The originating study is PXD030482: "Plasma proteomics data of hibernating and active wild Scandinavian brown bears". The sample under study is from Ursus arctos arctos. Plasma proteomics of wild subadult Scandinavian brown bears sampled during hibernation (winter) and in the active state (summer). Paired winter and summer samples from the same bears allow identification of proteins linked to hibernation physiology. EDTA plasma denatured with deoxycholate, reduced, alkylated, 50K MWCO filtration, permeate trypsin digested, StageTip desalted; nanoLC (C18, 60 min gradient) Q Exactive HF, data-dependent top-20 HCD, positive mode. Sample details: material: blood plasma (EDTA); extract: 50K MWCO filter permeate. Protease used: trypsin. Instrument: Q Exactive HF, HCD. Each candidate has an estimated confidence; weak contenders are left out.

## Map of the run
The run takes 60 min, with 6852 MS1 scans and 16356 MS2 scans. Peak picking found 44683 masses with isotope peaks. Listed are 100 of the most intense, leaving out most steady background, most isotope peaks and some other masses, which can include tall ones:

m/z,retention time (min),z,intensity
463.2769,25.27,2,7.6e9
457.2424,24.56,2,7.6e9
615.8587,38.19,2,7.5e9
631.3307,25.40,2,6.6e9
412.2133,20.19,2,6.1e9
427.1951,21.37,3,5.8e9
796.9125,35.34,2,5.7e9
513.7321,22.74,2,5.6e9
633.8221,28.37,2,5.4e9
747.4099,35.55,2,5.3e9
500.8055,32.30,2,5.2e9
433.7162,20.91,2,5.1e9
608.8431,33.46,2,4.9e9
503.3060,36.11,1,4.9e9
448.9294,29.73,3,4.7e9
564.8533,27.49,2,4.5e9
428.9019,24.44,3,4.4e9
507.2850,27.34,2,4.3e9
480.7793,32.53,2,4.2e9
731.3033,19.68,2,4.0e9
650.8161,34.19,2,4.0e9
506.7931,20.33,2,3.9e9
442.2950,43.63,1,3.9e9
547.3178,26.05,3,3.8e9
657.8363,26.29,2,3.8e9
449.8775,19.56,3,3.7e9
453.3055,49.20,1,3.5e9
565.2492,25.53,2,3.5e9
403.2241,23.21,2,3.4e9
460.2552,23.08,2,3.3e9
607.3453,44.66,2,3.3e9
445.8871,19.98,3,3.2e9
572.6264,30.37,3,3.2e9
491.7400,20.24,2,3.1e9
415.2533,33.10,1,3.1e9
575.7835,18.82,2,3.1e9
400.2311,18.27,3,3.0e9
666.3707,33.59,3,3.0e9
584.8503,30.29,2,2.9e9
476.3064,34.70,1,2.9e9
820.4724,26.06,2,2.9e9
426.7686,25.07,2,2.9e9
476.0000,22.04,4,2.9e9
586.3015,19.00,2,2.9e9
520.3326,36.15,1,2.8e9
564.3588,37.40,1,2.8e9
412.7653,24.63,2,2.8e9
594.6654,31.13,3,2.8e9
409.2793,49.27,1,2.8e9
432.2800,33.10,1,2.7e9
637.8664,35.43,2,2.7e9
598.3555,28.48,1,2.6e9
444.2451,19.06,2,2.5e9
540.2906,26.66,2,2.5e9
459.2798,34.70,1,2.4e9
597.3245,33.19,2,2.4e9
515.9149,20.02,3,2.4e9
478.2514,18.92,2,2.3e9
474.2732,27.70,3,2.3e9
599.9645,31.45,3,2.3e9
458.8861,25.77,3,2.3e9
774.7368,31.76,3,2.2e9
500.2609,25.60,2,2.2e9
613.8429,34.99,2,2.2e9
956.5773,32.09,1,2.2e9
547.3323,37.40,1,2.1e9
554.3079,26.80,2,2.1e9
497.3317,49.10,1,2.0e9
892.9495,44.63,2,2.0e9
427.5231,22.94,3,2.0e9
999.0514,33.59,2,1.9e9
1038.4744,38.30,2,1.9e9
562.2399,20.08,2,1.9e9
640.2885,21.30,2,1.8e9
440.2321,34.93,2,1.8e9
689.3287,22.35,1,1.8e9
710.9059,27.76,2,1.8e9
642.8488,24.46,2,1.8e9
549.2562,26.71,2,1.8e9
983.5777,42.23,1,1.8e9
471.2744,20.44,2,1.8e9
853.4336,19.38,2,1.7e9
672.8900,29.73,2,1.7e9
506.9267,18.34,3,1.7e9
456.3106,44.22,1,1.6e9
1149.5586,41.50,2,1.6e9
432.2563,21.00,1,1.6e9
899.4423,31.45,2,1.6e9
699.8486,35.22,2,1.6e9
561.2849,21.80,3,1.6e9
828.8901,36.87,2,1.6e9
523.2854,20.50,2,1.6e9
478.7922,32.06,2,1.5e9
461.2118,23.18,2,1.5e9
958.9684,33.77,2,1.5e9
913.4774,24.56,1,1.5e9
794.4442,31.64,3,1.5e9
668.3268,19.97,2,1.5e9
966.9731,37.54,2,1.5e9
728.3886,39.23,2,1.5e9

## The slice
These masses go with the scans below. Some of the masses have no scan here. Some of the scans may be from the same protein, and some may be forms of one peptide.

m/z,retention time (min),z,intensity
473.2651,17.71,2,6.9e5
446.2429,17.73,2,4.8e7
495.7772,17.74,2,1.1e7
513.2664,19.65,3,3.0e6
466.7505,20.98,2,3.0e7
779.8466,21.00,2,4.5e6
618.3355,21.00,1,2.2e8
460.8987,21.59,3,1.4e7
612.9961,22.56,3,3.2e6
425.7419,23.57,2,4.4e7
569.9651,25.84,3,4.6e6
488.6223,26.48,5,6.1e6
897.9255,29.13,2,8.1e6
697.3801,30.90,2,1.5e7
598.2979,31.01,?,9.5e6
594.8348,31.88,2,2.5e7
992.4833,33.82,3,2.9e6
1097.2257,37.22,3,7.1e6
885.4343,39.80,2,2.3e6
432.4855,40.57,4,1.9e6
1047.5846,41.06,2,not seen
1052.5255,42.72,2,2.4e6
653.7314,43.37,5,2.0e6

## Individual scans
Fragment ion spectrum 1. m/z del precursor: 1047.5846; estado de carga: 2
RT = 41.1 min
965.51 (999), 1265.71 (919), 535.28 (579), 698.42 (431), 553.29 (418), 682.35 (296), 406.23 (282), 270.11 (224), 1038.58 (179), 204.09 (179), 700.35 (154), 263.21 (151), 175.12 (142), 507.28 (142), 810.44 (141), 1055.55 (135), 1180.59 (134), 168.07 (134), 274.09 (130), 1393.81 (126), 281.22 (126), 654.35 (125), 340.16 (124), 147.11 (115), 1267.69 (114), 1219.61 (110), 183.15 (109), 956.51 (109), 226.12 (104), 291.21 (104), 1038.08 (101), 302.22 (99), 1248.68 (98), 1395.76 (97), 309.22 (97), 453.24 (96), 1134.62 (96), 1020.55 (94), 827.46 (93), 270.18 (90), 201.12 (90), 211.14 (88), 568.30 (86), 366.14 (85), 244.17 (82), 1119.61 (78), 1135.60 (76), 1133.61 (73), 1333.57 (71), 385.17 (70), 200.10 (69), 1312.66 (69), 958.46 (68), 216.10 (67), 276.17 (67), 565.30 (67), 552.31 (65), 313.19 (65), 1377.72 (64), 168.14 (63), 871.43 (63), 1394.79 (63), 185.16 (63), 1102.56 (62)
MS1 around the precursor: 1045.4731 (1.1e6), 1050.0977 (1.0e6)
Best candidate: unassigned

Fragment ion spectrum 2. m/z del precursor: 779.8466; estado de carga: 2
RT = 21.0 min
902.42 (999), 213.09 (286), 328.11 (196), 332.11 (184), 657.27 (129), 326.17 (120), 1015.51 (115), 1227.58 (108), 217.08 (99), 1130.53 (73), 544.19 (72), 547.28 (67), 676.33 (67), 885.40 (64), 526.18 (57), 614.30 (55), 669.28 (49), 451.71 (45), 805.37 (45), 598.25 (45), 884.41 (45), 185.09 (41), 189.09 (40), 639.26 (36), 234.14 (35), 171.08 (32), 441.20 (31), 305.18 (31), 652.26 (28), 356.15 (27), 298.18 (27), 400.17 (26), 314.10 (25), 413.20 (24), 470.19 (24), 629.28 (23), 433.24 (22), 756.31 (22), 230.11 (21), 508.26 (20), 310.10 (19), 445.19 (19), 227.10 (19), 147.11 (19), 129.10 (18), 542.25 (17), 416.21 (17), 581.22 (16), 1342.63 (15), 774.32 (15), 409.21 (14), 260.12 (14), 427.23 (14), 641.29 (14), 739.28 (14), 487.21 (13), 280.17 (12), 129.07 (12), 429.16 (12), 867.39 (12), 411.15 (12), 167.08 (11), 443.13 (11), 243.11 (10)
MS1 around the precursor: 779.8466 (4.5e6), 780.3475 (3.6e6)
Best candidate: TDDPDLPEENQASK (near certain, 99%)
From: Complement C5 (C5, A0A452QL31, Ursus americanus)
Fragment annotation: [(129.10, "y1-H2O"), (147.11, "y1"), (185.09, "int(DP-CO)"), (189.09, "a2"), (213.09, "int(DP)"), (217.08, "b2"), (227.10, "int(PE)"), (234.14, "y2"), (243.11, "int(NQ)"), (305.18, "y3"), (314.10, "b3-H2O"), (326.17, "int(PDL)"), (328.11, "int(DDP)"), (332.11, "b3"), (356.15, "int(PEE)"), (411.15, "b4-H2O"), (416.21, "y4-NH3"), (429.16, "b4"), (433.24, "y4"), (441.20, "int(DPDL)"), (451.71, "y8^2"), (470.19, "int(PEEN)"), (508.26, "y9^2"), (526.18, "b5-H2O"), (544.19, "b5"), (547.28, "y5"), (598.25, "int(PEENQ)"), (614.30, "y11^2"), (629.28, "a6"), (639.26, "b6-H2O"), (657.27, "b6"), (669.28, "int(PEENQA)"), (676.33, "y6"), (805.37, "y7"), (884.41, "y8-H2O"), (885.40, "y8-NH3"), (902.42, "y8"), (1015.51, "y9"), (1130.53, "y10"), (1227.58, "y11")]

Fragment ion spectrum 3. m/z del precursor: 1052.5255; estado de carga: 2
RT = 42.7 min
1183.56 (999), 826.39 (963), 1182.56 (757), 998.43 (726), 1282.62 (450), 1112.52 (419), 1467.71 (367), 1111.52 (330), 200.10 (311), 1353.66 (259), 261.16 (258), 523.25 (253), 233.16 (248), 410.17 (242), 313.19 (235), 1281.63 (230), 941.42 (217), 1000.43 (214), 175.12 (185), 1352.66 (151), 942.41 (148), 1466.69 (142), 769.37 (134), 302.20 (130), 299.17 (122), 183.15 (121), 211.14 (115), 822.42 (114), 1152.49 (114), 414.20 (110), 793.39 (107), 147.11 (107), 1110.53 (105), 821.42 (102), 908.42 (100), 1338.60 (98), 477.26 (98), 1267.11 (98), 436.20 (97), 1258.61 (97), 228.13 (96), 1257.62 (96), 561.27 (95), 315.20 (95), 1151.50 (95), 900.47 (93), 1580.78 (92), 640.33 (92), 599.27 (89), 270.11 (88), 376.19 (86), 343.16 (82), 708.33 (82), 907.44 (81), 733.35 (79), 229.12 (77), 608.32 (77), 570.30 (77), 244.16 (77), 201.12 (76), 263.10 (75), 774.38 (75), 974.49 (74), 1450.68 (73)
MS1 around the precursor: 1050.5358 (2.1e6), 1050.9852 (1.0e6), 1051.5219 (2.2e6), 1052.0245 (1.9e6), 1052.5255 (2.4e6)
Best candidate: IFFDLNAVALGN[Deamidated]GGLYTC[Carbamidomethyl]R picked at isotope +2 (very likely, 90%)
From: Alpha-1-B glycoprotein (A1BG, A0A452RZP9, Ursus americanus)
Fragment annotation: [(175.12, "y1"), (201.12, "int(DL-CO)"), (228.13, "int(LN)"), (229.12, "int(DL)"), (233.16, "a2"), (261.16, "b2"), (263.10, "int(FD)"), (299.17, "int(LNA)"), (343.16, "int(DLN)"), (376.19, "int(FDL)"), (410.17, "int(FFD)"), (414.20, "int(DLNA)"), (436.20, "y3"), (523.25, "b4"), (599.27, "y4"), (733.35, "b6-NH3"), (769.37, "y6"), (821.42, "b7"), (822.42, "b7 M+1"), (826.39, "y7"), (941.42, "y8"), (974.49, "b9-NH3"), (998.43, "y9"), (1111.52, "y10"), (1112.52, "y10 M+1"), (1182.56, "y11"), (1183.56, "y11 M+1"), (1281.63, "y12"), (1282.62, "y12 M+1"), (1352.66, "y13"), (1353.66, "y13 M+1"), (1466.69, "y14")]

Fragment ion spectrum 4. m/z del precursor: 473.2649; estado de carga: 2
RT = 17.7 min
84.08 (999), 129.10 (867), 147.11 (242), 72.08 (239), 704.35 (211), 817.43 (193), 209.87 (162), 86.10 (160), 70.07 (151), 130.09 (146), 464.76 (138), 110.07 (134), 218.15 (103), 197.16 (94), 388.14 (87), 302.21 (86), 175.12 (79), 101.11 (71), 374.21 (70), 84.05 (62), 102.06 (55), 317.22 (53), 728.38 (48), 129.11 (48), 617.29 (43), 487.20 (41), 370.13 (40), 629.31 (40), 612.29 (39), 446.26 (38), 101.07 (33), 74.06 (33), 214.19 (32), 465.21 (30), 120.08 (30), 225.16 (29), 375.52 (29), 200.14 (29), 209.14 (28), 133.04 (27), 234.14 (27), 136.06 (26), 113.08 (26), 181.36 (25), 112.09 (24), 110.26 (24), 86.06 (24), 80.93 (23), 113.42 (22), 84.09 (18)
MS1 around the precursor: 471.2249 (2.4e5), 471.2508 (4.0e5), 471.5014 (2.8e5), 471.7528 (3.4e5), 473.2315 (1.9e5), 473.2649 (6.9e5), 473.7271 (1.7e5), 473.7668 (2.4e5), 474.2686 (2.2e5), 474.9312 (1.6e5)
Best candidate: KIEEEVAK (near certain, 99%)
From: Complement C5 (C5, A0A452QL31, Ursus americanus)
Fragment annotation: [(72.08, "immonium V"), (84.05, "immonium E-H2O"), (84.08, "immonium K-NH3"), (86.10, "immonium L/I"), (101.11, "a1"), (102.06, "immonium E"), (129.10, "y1-H2O"), (130.09, "y1-NH3"), (147.11, "y1"), (200.14, "y2-H2O"), (214.19, "a2"), (218.15, "y2"), (225.16, "b2-NH3"), (317.22, "y3"), (370.13, "int(EEE-H2O)"), (388.14, "int(EEE)"), (446.26, "y4"), (464.76, "prec-NH3^2"), (487.20, "int(EEEV)"), (612.29, "b5-NH3"), (629.31, "b5"), (704.35, "y6"), (728.38, "b6"), (817.43, "y7")]

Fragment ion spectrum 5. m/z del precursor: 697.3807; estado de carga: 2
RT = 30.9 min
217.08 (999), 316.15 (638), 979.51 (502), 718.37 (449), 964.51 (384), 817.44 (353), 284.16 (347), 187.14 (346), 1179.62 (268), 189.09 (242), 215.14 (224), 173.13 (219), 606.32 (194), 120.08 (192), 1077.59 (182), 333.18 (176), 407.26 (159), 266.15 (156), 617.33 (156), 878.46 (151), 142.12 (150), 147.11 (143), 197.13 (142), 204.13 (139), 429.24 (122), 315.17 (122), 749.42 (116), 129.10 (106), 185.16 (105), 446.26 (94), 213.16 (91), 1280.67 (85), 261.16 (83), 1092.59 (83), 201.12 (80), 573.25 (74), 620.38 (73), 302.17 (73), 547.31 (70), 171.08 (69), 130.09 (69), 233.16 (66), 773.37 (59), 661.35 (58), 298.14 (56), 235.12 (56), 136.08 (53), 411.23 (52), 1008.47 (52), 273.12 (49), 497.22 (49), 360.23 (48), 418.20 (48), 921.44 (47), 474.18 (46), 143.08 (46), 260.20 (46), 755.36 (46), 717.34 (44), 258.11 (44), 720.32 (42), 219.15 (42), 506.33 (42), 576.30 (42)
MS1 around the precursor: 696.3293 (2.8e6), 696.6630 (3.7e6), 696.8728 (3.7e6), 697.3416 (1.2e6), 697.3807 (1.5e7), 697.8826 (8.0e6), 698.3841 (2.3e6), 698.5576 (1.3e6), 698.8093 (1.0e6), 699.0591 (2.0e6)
Best candidate: ITSITEENVFIK (near certain, 99%)
From: Complement C5 (C5, A0A452QL31, Ursus americanus)
Fragment annotation: [(120.08, "immonium F"), (129.10, "y1-H2O"), (130.09, "y1-NH3"), (147.11, "y1"), (187.14, "a2"), (197.13, "b2-H2O"), (215.14, "b2"), (260.20, "y2"), (284.16, "b3-H2O"), (302.17, "b3"), (360.23, "int(VFI)"), (407.26, "y3"), (474.18, "int(TEEN)"), (506.33, "y4"), (620.38, "y5"), (749.42, "y6"), (878.46, "y7"), (979.51, "y8"), (1092.59, "y9"), (1179.62, "y10"), (1280.67, "y11")]

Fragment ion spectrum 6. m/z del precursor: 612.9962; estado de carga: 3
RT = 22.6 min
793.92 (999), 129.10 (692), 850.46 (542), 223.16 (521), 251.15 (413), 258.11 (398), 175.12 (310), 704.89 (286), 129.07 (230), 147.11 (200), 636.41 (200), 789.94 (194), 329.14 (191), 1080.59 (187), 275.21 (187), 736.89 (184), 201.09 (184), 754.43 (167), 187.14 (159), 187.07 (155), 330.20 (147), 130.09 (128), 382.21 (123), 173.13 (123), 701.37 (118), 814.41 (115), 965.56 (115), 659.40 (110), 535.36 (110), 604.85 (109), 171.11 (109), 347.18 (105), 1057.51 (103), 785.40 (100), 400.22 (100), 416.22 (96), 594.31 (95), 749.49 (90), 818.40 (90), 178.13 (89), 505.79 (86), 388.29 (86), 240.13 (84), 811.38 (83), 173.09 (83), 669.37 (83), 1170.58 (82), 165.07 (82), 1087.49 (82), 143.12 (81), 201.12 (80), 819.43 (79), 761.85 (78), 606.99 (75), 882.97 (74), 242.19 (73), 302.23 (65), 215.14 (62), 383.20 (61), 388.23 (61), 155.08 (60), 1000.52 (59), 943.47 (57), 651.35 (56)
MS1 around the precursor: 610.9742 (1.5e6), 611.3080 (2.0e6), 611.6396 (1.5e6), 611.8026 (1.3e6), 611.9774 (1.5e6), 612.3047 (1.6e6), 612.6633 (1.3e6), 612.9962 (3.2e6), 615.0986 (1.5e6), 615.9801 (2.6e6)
Best candidate: AGEAVAEKDSEITFIKK picked at isotope +1 (near certain, 99%)
From: Complement C5 (C5, A0A452QL31, Ursus americanus)
Fragment annotation: [(129.07, "b2"), (129.10, "y1-H2O"), (130.09, "y1-NH3"), (147.11, "y1"), (258.11, "b3"), (275.21, "y2"), (329.14, "b4"), (388.29, "y3"), (535.36, "y4"), (604.85, "y10^2"), (606.99, "prec-NH3^3"), (636.41, "y5"), (669.37, "y11^2"), (704.89, "y12^2"), (749.49, "y6"), (754.43, "y13^2"), (789.94, "y14^2"), (882.97, "y16^2"), (965.56, "y8"), (1080.59, "y9"), (1087.49, "b11")]

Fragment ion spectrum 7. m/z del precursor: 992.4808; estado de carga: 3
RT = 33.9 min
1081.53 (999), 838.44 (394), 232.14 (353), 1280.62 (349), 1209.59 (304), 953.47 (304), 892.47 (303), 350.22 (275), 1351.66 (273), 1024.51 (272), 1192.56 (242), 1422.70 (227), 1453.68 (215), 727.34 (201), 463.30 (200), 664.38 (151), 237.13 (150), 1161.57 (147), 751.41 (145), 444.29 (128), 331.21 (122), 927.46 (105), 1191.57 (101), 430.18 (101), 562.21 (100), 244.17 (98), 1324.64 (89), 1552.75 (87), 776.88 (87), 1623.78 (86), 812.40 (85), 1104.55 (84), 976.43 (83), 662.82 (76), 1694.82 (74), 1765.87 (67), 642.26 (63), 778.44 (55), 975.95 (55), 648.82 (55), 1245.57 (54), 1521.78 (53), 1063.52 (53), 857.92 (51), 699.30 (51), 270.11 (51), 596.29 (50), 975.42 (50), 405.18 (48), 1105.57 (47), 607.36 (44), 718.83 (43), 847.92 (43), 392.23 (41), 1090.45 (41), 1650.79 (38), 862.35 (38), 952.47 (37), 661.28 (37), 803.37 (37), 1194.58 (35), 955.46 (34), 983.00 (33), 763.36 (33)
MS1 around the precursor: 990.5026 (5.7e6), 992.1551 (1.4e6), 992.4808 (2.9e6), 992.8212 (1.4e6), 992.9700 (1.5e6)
Best candidate: no peptide assigned

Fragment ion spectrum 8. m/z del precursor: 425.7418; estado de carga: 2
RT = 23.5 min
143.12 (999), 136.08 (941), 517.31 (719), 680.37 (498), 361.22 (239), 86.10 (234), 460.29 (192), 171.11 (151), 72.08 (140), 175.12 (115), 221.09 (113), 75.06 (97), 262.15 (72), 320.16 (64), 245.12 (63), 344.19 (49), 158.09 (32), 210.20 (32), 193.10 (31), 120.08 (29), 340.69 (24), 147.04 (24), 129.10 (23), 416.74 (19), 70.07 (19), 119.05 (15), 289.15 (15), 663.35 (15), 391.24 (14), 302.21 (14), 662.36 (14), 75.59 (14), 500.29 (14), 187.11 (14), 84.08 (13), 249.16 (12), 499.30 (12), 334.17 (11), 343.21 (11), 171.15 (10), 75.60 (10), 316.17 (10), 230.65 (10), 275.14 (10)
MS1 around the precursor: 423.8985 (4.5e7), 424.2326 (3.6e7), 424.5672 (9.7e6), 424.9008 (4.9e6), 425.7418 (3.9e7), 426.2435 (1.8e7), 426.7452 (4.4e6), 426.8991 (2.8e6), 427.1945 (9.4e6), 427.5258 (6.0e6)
Best candidate: GIYGVVSR (near certain, 99%)
From: Complement C5 (C5, A0A452QL31, Ursus americanus)
Fragment annotation: [(72.08, "immonium V"), (86.10, "immonium L/I"), (136.08, "immonium Y"), (143.12, "a2"), (158.09, "y1-NH3"), (171.11, "b2"), (175.12, "y1"), (187.11, "int(VS)"), (193.10, "int(YG-CO)"), (221.09, "int(YG)"), (230.65, "y4^2"), (245.12, "y2-NH3"), (262.15, "y2"), (316.17, "b3-H2O"), (320.16, "int(YGV)"), (334.17, "b3"), (340.69, "y6^2"), (343.21, "y3-H2O"), (344.19, "y3-NH3"), (361.22, "y3"), (416.74, "prec-H2O^2"), (460.29, "y4"), (499.30, "y5-H2O"), (500.29, "y5-NH3"), (517.31, "y5"), (662.36, "y6-H2O"), (663.35, "y6-NH3"), (680.37, "y6")]

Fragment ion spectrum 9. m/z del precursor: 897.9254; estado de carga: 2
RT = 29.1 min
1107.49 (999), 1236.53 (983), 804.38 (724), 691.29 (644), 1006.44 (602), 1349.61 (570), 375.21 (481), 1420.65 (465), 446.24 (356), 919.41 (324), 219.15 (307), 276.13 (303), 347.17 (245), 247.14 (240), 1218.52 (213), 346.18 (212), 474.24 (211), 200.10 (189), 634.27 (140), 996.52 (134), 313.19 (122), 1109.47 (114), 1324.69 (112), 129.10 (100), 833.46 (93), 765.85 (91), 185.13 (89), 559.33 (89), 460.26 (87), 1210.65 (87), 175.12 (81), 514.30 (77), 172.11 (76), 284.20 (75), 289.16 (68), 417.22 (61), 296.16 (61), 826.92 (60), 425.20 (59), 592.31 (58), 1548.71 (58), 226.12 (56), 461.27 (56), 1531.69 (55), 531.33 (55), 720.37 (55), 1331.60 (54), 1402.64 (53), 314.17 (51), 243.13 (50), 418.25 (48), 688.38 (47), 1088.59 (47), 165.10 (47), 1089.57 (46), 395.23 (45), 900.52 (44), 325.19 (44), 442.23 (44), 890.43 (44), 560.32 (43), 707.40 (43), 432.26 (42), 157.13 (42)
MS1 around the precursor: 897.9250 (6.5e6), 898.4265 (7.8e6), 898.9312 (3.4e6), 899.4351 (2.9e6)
Best candidate: VFQALETSDLGC[Carbamidomethyl]GAGGGR (near certain, 99%)
From: Complement C5 (C5, A0A452QL31, Ursus americanus)
Fragment annotation: [(157.13, "int(AL-CO)"), (172.11, "int(QA-CO)"), (175.12, "y1"), (185.13, "int(AL)"), (200.10, "int(QA)"), (219.15, "a2"), (243.13, "int(LE)"), (247.14, "b2"), (276.13, "int(FQ)"), (289.16, "y3"), (313.19, "int(QAL)"), (346.18, "y4"), (347.17, "int(FQA)"), (375.21, "b3"), (417.22, "y5"), (418.25, "a4"), (442.23, "int(QALE)"), (446.24, "b4"), (460.26, "int(FQAL)"), (474.24, "y6"), (531.33, "a5"), (559.33, "b5"), (634.27, "y7"), (691.29, "y8"), (765.85, "y16-H2O^2"), (804.38, "y9"), (919.41, "y10"), (1006.44, "y11"), (1107.49, "y12"), (1218.52, "y13-H2O"), (1236.53, "y13"), (1331.60, "y14-H2O"), (1349.61, "y14"), (1402.64, "y15-H2O"), (1420.65, "y15"), (1531.69, "y16-NH3"), (1548.71, "y16")]

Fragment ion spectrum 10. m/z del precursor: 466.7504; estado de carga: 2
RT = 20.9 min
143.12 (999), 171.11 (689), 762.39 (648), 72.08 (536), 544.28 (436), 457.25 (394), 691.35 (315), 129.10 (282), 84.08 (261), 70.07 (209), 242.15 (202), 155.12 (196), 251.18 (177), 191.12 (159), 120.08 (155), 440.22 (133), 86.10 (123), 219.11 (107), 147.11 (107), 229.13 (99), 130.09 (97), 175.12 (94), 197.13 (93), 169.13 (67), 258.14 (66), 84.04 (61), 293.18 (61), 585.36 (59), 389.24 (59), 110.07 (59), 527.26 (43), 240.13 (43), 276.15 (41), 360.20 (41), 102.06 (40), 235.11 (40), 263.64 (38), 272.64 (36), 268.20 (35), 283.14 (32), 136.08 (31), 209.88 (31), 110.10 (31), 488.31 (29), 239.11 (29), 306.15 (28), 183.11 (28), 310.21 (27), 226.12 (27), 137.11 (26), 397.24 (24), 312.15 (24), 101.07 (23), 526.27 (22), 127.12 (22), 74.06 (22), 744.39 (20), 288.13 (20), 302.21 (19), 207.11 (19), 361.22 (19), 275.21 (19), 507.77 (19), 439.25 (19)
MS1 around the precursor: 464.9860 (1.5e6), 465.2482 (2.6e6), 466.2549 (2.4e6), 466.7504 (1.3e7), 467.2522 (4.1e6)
Best candidate: AVAFSPGQR (near certain, 99%)
From: Complement C5 (C5, A0A452QL31, Ursus americanus)
Fragment annotation: [(70.07, "immonium P"), (72.08, "immonium V"), (84.04, "immonium Q-NH3"), (101.07, "immonium Q"), (120.08, "immonium F"), (143.12, "a2"), (171.11, "b2"), (175.12, "y1"), (191.12, "int(AF-CO)"), (207.11, "int(FS-CO)"), (219.11, "int(AF)"), (229.13, "y4^2"), (235.11, "int(FS)"), (242.15, "b3"), (263.64, "y5-H2O^2"), (272.64, "y5^2"), (283.14, "int(PGQ)"), (288.13, "int(AFS-H2O)"), (306.15, "int(AFS)"), (360.20, "y3"), (440.22, "y4-NH3"), (457.25, "y4"), (526.27, "y5-H2O"), (527.26, "y5-NH3"), (544.28, "y5"), (691.35, "y6"), (744.39, "y7-H2O"), (762.39, "y7")]

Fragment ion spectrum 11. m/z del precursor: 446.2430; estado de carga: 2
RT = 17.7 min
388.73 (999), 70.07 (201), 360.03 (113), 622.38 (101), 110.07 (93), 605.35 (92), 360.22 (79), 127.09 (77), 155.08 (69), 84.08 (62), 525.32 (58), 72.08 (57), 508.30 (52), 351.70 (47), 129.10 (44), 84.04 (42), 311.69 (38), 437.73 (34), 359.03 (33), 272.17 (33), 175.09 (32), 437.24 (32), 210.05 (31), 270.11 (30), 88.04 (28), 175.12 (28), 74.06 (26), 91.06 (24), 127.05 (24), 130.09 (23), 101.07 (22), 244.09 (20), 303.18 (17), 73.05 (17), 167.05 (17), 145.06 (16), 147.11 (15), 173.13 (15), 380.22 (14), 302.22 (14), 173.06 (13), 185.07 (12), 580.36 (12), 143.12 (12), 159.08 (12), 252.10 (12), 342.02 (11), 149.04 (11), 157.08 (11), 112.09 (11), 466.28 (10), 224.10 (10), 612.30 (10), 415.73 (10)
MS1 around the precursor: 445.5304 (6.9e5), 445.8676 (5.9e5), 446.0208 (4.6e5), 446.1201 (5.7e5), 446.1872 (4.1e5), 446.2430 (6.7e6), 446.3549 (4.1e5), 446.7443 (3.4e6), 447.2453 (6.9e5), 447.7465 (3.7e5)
Best candidate: DGPPPRPR (near certain, 99%)
From: Alpha-1-B glycoprotein (A1BG, A0A452RZP9, Ursus americanus)
Fragment annotation: [(70.07, "immonium P"), (88.04, "a1"), (112.09, "immonium R-NH3"), (127.09, "int(GP-CO)"), (145.06, "a2"), (155.08, "int(GP)"), (173.06, "b2"), (175.12, "y1"), (252.10, "b3-H2O"), (270.11, "b3"), (272.17, "y2"), (303.18, "y5-NH3^2"), (311.69, "y5^2"), (351.70, "y6-NH3^2"), (360.22, "y6^2"), (380.22, "y7-NH3^2"), (388.73, "y7^2"), (437.24, "prec-H2O^2"), (437.73, "prec-NH3^2"), (508.30, "y4-NH3"), (525.32, "y4"), (605.35, "y5-NH3"), (622.38, "y5")]

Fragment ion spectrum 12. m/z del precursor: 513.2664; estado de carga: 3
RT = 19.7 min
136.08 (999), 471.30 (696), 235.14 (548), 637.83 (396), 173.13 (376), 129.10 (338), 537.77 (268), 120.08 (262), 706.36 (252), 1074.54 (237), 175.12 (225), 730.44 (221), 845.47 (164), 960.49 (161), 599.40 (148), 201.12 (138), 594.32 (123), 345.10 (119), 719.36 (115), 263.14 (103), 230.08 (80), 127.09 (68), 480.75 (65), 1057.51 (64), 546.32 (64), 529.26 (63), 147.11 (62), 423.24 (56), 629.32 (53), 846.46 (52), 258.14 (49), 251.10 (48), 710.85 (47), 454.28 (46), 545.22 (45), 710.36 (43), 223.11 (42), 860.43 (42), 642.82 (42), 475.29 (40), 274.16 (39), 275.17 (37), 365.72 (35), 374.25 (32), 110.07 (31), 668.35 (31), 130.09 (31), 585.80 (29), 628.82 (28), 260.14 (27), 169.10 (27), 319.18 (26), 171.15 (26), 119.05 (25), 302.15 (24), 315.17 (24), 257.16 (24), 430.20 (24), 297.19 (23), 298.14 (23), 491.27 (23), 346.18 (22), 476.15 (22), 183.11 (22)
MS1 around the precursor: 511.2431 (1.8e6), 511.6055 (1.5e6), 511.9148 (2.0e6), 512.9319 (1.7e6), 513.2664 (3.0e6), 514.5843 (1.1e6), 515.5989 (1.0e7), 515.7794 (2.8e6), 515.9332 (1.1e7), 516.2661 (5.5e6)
Best candidate: VYSLNDDMKPAKR picked at isotope +1 (near certain, 99%)
From: Complement C5 (C5, A0A452QL31, Ursus americanus)
Fragment annotation: [(136.08, "immonium Y"), (169.10, "int(PA)"), (173.13, "int(SL-CO)"), (175.12, "y1"), (183.11, "int(SL-H2O)"), (201.12, "int(SL)"), (223.11, "int(YS-CO)"), (230.08, "int(ND)"), (235.14, "a2"), (251.10, "int(YS)"), (260.14, "int(MK)"), (263.14, "b2"), (297.19, "int(KPA)"), (315.17, "int(SLN)"), (345.10, "int(NDD)"), (365.72, "y6^2"), (374.25, "y3"), (423.24, "y7^2"), (430.20, "int(SLND)"), (454.28, "y4-NH3"), (471.30, "y4"), (476.15, "int(NDDM)"), (480.75, "y8^2"), (529.26, "y9-NH3^2"), (537.77, "y9^2"), (585.80, "y10-NH3^2"), (594.32, "y10^2"), (599.40, "y5"), (628.82, "y11-H2O^2"), (629.32, "y11-H2O^2 M+1"), (637.83, "y11^2"), (710.36, "y12-H2O^2"), (710.85, "y12-NH3^2"), (719.36, "y12^2"), (730.44, "y6"), (845.47, "y7"), (960.49, "y8"), (1057.51, "y9-NH3"), (1074.54, "y9")]

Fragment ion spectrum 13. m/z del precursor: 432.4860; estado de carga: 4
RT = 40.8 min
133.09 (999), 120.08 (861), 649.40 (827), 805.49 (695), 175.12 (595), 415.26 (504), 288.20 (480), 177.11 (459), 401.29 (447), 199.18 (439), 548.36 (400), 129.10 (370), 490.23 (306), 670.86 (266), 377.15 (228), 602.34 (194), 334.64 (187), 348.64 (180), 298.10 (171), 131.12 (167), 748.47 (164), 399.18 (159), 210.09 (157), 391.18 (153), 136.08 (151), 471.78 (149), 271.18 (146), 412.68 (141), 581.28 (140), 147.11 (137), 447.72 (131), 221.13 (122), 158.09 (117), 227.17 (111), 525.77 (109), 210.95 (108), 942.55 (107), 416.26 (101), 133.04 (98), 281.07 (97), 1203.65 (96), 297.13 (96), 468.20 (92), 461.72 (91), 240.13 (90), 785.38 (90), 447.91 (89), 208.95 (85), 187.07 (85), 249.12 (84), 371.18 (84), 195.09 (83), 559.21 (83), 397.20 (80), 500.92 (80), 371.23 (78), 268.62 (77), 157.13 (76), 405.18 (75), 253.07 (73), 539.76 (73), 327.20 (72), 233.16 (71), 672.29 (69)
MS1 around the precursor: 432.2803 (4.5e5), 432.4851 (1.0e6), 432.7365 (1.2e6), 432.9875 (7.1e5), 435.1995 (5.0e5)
Best candidate: LLC[Carbamidomethyl]HGGFHGVTFLLR (near certain, 99%)
From: Alpha-1-B glycoprotein (A1BG, A0A452RZP9, Ursus americanus)
Fragment annotation: [(120.08, "immonium F"), (133.04, "immonium C(cam)"), (158.09, "y1-NH3"), (175.12, "y1"), (195.09, "int(HG)"), (199.18, "a2"), (227.17, "b2"), (249.12, "int(TF)"), (271.18, "y2-NH3"), (288.20, "y2"), (298.10, "int(C[Carbamidomethyl]H)"), (399.18, "int(HGGF)"), (401.29, "y3"), (461.72, "b8^2"), (471.78, "y8^2"), (490.23, "b9^2"), (500.92, "y13^3"), (539.76, "b10^2"), (548.36, "y4"), (581.28, "b5"), (602.34, "y11^2"), (649.40, "y5"), (670.86, "y12^2"), (748.47, "y6"), (785.38, "b7"), (805.49, "y7"), (942.55, "y8"), (1203.65, "y11")]

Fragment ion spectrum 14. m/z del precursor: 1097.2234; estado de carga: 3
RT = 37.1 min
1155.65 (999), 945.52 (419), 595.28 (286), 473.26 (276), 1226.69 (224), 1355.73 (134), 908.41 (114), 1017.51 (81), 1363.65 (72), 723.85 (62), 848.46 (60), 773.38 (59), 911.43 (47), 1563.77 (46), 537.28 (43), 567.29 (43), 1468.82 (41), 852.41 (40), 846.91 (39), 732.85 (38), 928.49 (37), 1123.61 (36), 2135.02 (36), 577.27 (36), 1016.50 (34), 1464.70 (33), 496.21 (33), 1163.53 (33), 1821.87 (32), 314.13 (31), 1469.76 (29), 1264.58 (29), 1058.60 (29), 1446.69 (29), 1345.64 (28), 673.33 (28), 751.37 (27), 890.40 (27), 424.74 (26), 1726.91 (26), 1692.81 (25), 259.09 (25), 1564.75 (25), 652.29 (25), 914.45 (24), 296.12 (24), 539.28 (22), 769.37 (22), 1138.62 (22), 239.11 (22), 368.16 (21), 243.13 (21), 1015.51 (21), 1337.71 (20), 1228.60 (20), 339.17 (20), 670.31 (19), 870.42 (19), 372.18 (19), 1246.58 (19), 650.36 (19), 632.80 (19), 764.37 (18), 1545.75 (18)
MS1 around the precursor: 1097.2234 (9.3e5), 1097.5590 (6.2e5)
Best candidate: THEAGVPSEPSATVTVEELEAPLPPTLSFQR (near certain, 99%)
From: Alpha-1-B glycoprotein (A1BG, A0A452RZP9, Ursus americanus)
Fragment annotation: [(239.11, "b2"), (243.13, "int(EL)"), (259.09, "int(EE)"), (296.12, "int(PSE-H2O)"), (314.13, "int(PSE)"), (368.16, "b3"), (372.18, "int(EEL)"), (424.74, "y7^2"), (473.26, "y8^2"), (496.21, "b5"), (537.28, "y4"), (567.29, "a6"), (577.27, "b6-H2O"), (595.28, "b6"), (632.80, "b13^2"), (650.36, "y5"), (673.33, "b14-H2O^2"), (723.85, "b15-H2O^2"), (732.85, "b15^2"), (773.38, "b16-H2O^2"), (846.91, "b17^2"), (848.46, "y7"), (890.40, "b9-H2O"), (908.41, "b9"), (911.43, "b18^2"), (928.49, "y8-NH3"), (945.52, "y8"), (1058.60, "y9"), (1155.65, "y10"), (1163.53, "b12"), (1226.69, "y11"), (1246.58, "b13-H2O"), (1264.58, "b13"), (1337.71, "y12-H2O"), (1345.64, "b14-H2O"), (1355.73, "y12"), (1363.65, "b14"), (1446.69, "b15-H2O"), (1464.70, "b15"), (1468.82, "y13"), (1545.75, "b16-H2O"), (1563.77, "b16"), (1692.81, "b17"), (1726.91, "y15"), (2135.02, "b21")]

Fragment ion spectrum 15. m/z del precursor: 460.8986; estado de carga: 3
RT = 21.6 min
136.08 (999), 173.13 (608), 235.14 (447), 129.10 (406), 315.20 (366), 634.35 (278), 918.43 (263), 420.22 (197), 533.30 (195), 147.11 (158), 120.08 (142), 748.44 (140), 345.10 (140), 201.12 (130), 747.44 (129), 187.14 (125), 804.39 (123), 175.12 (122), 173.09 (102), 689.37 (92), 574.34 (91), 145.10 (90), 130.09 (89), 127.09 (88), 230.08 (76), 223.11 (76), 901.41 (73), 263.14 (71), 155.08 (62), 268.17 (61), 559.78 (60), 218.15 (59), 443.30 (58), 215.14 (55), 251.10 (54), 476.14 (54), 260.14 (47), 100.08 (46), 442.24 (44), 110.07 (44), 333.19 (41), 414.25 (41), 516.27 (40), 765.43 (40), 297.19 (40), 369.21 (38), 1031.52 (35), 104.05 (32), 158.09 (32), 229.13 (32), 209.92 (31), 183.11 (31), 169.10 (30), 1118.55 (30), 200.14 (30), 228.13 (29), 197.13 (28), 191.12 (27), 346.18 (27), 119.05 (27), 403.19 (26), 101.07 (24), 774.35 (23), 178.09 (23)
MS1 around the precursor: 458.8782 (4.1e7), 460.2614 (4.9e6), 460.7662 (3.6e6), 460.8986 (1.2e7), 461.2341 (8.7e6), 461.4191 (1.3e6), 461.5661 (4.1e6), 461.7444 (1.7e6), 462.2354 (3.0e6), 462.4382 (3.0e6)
Best candidate: VYSLNDDMKPAK (near certain, 99%)
From: Complement C5 (C5, A0A452QL31, Ursus americanus)
Fragment annotation: [(104.05, "immonium M"), (129.10, "y1-H2O"), (130.09, "y1-NH3"), (136.08, "immonium Y"), (147.11, "y1"), (169.10, "int(PA)"), (200.14, "y2-H2O"), (201.12, "y2-NH3"), (218.15, "y2"), (223.11, "int(YS-CO)"), (228.13, "int(LN)"), (230.08, "int(ND)"), (235.14, "a2"), (251.10, "int(YS)"), (260.14, "int(MK)"), (263.14, "b2"), (297.19, "y3-H2O"), (315.20, "y3"), (345.10, "int(NDD)"), (443.30, "y4"), (476.14, "int(NDDM)"), (516.27, "y9^2"), (559.78, "y10^2"), (574.34, "y5"), (689.37, "y6"), (804.39, "y7"), (901.41, "y8-NH3"), (918.43, "y8"), (1031.52, "y9"), (1118.55, "y10")]

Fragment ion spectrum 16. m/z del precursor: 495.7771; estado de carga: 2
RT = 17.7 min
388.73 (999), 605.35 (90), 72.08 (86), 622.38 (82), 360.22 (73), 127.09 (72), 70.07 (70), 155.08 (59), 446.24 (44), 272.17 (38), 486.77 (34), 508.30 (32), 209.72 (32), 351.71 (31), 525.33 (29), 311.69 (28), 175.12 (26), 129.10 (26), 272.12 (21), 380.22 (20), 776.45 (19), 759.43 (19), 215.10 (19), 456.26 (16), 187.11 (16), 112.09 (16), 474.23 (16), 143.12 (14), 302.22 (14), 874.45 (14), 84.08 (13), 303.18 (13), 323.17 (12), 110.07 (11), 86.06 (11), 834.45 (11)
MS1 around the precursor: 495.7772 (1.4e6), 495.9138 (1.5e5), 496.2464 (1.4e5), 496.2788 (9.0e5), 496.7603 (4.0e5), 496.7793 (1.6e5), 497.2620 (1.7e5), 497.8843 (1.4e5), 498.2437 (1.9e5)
Relative to scan 11, the neutral mass is about 99.07 Da heavier. The two peak together, so the shorter may have broken off the longer in the ion source. The peaks in common include scan 11's y1, y2, y4, y5, y5^2, y6^2 and y7^2. Moved by the same mass: that scan's b2 to 272.12 (b3 here).
Best candidate: VDGPPPRPR (near certain, 99%)
From: Alpha-1-B glycoprotein (A1BG, A0A452RZP9, Ursus americanus)
Fragment annotation: [(70.07, "immonium P"), (72.08, "immonium V"), (112.09, "immonium R-NH3"), (127.09, "int(GP-CO)"), (155.08, "int(GP)"), (175.12, "y1"), (187.11, "a2"), (215.10, "b2"), (272.12, "b3"), (272.17, "y2"), (303.18, "y5-NH3^2"), (311.69, "y5^2"), (351.71, "y6-NH3^2"), (360.22, "y6^2"), (380.22, "y7-NH3^2"), (388.73, "y7^2"), (446.24, "y8^2"), (486.77, "prec-H2O^2"), (508.30, "y4-NH3"), (525.33, "y4"), (605.35, "y5-NH3"), (622.38, "y5"), (759.43, "y7-NH3"), (776.45, "y7"), (874.45, "y8-NH3")]

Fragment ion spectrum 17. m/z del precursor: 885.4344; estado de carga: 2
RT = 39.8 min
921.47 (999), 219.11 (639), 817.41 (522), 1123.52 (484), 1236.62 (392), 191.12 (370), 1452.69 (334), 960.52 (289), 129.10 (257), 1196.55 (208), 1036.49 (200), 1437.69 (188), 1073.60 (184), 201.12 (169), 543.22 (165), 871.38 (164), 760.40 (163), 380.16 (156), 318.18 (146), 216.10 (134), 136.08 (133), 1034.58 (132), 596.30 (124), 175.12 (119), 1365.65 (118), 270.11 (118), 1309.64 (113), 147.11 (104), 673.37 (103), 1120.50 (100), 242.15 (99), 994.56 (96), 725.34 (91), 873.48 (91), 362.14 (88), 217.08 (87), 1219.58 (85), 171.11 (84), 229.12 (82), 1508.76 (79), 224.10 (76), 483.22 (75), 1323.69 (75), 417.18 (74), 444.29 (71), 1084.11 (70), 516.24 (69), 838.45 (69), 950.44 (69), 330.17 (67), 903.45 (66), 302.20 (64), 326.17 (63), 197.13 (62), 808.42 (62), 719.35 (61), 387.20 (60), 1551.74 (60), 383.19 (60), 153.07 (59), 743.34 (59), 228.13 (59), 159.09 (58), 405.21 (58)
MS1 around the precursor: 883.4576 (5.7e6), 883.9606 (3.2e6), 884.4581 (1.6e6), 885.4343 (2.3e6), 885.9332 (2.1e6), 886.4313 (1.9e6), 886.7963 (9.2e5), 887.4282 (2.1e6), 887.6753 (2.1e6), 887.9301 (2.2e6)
Best candidate: AFVSELSDPVELQVAGS with a sodium ion in place of a proton (+21.982 Da); the site is not settled (very likely, 90%)
From: Alpha-1-B glycoprotein (A1BG, A0A452RZP9, Ursus americanus)
Fragment annotation: [(191.12, "a2"), (216.10, "y3-H2O"), (219.11, "b2"), (228.13, "int(VAG)"), (318.18, "b3"), (326.17, "int(PVE)"), (330.17, "int(SEL)"), (387.20, "b4-H2O"), (405.21, "b4"), (516.24, "b5-H2O"), (871.38, "b8"), (1036.49, "y10"), (1123.52, "y11"), (1196.55, "b11"), (1219.58, "y12-NH3"), (1236.62, "y12"), (1309.64, "b12"), (1365.65, "y13"), (1437.69, "b13"), (1452.69, "y14"), (1551.74, "y15")]

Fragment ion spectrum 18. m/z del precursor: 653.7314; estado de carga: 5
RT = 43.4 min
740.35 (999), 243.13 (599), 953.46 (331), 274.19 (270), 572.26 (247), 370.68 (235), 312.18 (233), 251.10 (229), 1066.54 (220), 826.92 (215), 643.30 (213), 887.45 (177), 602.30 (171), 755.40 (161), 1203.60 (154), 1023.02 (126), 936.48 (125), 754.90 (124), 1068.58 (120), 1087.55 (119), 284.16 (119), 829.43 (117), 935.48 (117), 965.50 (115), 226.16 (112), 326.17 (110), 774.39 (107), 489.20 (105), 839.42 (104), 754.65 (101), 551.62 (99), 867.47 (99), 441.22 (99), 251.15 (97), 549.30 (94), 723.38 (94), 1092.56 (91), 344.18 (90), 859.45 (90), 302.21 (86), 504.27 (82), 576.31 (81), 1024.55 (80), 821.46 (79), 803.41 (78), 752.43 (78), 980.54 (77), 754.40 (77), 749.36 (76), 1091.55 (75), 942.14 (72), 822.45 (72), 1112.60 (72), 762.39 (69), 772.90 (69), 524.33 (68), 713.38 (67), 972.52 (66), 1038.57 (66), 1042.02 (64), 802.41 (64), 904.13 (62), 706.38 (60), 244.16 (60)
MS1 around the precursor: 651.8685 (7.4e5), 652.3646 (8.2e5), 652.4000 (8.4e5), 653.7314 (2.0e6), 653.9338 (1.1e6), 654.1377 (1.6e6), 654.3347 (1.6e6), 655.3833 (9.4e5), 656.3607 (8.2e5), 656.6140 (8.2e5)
Best candidate: LETPDFELFKDGVTQELVHLNVPAMEHR (near certain, 99%)
From: Alpha-1-B glycoprotein (A1BG, A0A452RZP9, Ursus americanus)
Fragment annotation: [(243.13, "b2"), (251.15, "int(HL)"), (312.18, "y2"), (326.17, "b3-H2O"), (344.18, "b3"), (370.68, "y6^2"), (441.22, "y3"), (489.20, "int(PDFE)"), (572.26, "y4"), (602.30, "y10^2"), (643.30, "y5"), (740.35, "y6"), (772.90, "y13^2"), (839.42, "y7"), (887.45, "y15^2"), (942.14, "b25^3"), (953.46, "y8"), (965.50, "y17^2"), (1023.02, "y18^2"), (1066.54, "y9"), (1091.55, "b19-NH3^2"), (1203.60, "y10")]

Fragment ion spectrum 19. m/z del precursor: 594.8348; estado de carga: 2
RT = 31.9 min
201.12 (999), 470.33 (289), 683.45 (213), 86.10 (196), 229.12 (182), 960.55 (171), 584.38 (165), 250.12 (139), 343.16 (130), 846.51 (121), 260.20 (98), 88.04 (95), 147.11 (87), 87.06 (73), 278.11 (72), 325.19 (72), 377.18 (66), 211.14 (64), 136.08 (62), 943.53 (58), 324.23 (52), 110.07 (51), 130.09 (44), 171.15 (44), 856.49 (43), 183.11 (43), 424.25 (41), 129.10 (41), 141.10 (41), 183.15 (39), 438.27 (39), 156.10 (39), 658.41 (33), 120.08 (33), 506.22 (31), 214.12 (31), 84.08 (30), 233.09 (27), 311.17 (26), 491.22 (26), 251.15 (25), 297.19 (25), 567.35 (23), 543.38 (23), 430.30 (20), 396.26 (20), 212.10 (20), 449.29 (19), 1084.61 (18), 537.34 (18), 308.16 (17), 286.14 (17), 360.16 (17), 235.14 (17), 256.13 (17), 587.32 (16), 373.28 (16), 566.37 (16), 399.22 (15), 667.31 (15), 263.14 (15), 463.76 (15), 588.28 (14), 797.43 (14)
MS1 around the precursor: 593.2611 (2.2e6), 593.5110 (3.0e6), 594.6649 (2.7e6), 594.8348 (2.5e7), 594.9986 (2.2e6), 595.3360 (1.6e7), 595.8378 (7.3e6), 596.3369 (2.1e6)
Best candidate: DINYVNPIIK (near certain, 99%)
From: Complement C5 (C5, A0A452QL31, Ursus americanus)
Fragment annotation: [(84.08, "immonium K-NH3"), (86.10, "immonium L/I"), (87.06, "immonium N"), (88.04, "a1"), (129.10, "y1-H2O"), (130.09, "y1-NH3"), (136.08, "immonium Y"), (147.11, "y1"), (183.15, "int(PI-CO)"), (201.12, "a2"), (211.14, "int(PI)"), (212.10, "int(NP)"), (214.12, "int(VN)"), (229.12, "b2"), (235.14, "int(YV-CO)"), (250.12, "int(NY-CO)"), (260.20, "y2"), (263.14, "int(YV)"), (278.11, "int(NY)"), (311.17, "int(VNP)"), (324.23, "int(PII)"), (325.19, "int(NPI)"), (343.16, "b3"), (373.28, "y3"), (377.18, "int(NYV)"), (424.25, "int(VNPI)"), (438.27, "int(NPII)"), (470.33, "y4"), (491.22, "int(NYVN)"), (506.22, "b4"), (567.35, "y5-NH3"), (584.38, "y5"), (683.45, "y6"), (846.51, "y7"), (943.53, "y8-NH3"), (960.55, "y8")]

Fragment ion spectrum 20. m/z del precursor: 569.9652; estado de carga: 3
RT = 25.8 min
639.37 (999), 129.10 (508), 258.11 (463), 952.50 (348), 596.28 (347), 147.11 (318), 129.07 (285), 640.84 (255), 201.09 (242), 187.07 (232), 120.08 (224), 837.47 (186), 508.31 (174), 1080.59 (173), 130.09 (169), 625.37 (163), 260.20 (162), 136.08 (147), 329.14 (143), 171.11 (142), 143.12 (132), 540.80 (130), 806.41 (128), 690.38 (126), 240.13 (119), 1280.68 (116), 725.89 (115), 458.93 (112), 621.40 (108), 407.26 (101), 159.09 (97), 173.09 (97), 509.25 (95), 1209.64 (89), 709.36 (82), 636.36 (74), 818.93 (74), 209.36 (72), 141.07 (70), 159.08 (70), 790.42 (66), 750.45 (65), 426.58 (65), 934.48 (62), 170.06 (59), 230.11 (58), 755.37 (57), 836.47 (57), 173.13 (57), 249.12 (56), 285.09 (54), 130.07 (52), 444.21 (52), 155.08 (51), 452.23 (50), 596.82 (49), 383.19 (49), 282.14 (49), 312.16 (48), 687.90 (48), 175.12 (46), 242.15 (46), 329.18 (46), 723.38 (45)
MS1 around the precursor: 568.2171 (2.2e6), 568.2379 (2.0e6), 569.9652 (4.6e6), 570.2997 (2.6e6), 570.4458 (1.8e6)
Best candidate: AGEAVAEKDSEITFIK (near certain, 99%)
From: Complement C5 (C5, A0A452QL31, Ursus americanus)
Fragment annotation: [(120.08, "immonium F"), (129.07, "b2"), (129.10, "y1-H2O"), (130.09, "y1-NH3"), (143.12, "int(AV-CO)"), (147.11, "y1"), (159.08, "int(GE-CO)"), (171.11, "int(AV)"), (173.09, "int(EA-CO)"), (187.07, "int(GE)"), (201.09, "int(EA)"), (230.11, "a3"), (242.15, "int(AVA)"), (249.12, "int(TF)"), (258.11, "b3"), (260.20, "y2"), (329.14, "b4"), (329.18, "int(AEK)"), (407.26, "y3"), (444.21, "int(AEKD)"), (508.31, "y4"), (540.80, "y9^2"), (621.40, "y5"), (640.84, "y11^2"), (690.38, "y12^2"), (725.89, "y13^2"), (750.45, "y6"), (790.42, "y14^2"), (818.93, "y15^2"), (837.47, "y7"), (934.48, "y8-H2O"), (952.50, "y8"), (1080.59, "y9"), (1209.64, "y10"), (1280.68, "y11")]
Probably mixed in: KREEVPTLRPAPPPISGGGYR [z=4] - y1 175.12, y4 452.23, y5 509.25, y6 596.28, y7 709.36, y8 806.41

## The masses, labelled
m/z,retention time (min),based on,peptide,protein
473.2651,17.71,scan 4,KIEEEVAK,Complement C5 (A0A452QL31)
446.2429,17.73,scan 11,DGPPPRPR,A1BG
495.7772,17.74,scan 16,VDGPPPRPR,A1BG
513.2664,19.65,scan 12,VYSLNDDMKPAKR picked at isotope +1,Complement C5 (A0A452QL31)
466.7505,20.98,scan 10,AVAFSPGQR,Complement C5 (A0A452QL31)
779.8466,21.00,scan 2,TDDPDLPEENQASK,Complement C5 (A0A452QL31)
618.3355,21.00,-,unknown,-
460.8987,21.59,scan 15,VYSLNDDMKPAK,Complement C5 (A0A452QL31)
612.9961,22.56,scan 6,AGEAVAEKDSEITFIKK picked at isotope +1,Complement C5 (A0A452QL31)
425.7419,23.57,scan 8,GIYGVVSR,Complement C5 (A0A452QL31)
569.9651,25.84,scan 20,AGEAVAEKDSEITFIK,Complement C5 (A0A452QL31)
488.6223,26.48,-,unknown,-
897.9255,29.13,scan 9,VFQALETSDLGC[Carbamidomethyl]GAGGGR,Complement C5 (A0A452QL31)
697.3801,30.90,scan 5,ITSITEENVFIK,Complement C5 (A0A452QL31)
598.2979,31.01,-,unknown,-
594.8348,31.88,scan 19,DINYVNPIIK,Complement C5 (A0A452QL31)
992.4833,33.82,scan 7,unknown,-
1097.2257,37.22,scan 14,THEAGVPSEPSATVTVEELEAPLPPTLSFQR,A1BG
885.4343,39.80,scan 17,AFVSELSDPVELQVAGS with a sodium ion in place of a proton (+21.982 Da) (unlocalised),A1BG
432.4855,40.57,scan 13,LLC[Carbamidomethyl]HGGFHGVTFLLR,A1BG
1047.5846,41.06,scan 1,unknown,-
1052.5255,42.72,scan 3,IFFDLNAVALGN[Deamidated]GGLYTC[Carbamidomethyl]R picked at isotope +2,A1BG
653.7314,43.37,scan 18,LETPDFELFKDGVTQELVHLNVPAMEHR,A1BG

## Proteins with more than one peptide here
- Scans 2, 4, 5, 6, 8, 9, 10, 12, 15, 19 and 20: 11 peptides of Complement C5 (C5, A0A452QL31, Ursus americanus). These scans cover residues 145-157, 437-450, 579-587, 623-640, 682-689, 948-955, 1263-1272, 1580-1591 and 1602-1618 of its 1694 residues.
- Scans 3, 11, 13, 14, 16, 17 and 18: 7 peptides of Alpha-1-B glycoprotein (A1BG, A0A452RZP9, Ursus americanus). These scans cover residues 113-140, 200-214, 249-279, 325-343, 462-470 and 549-565 of its 565 residues.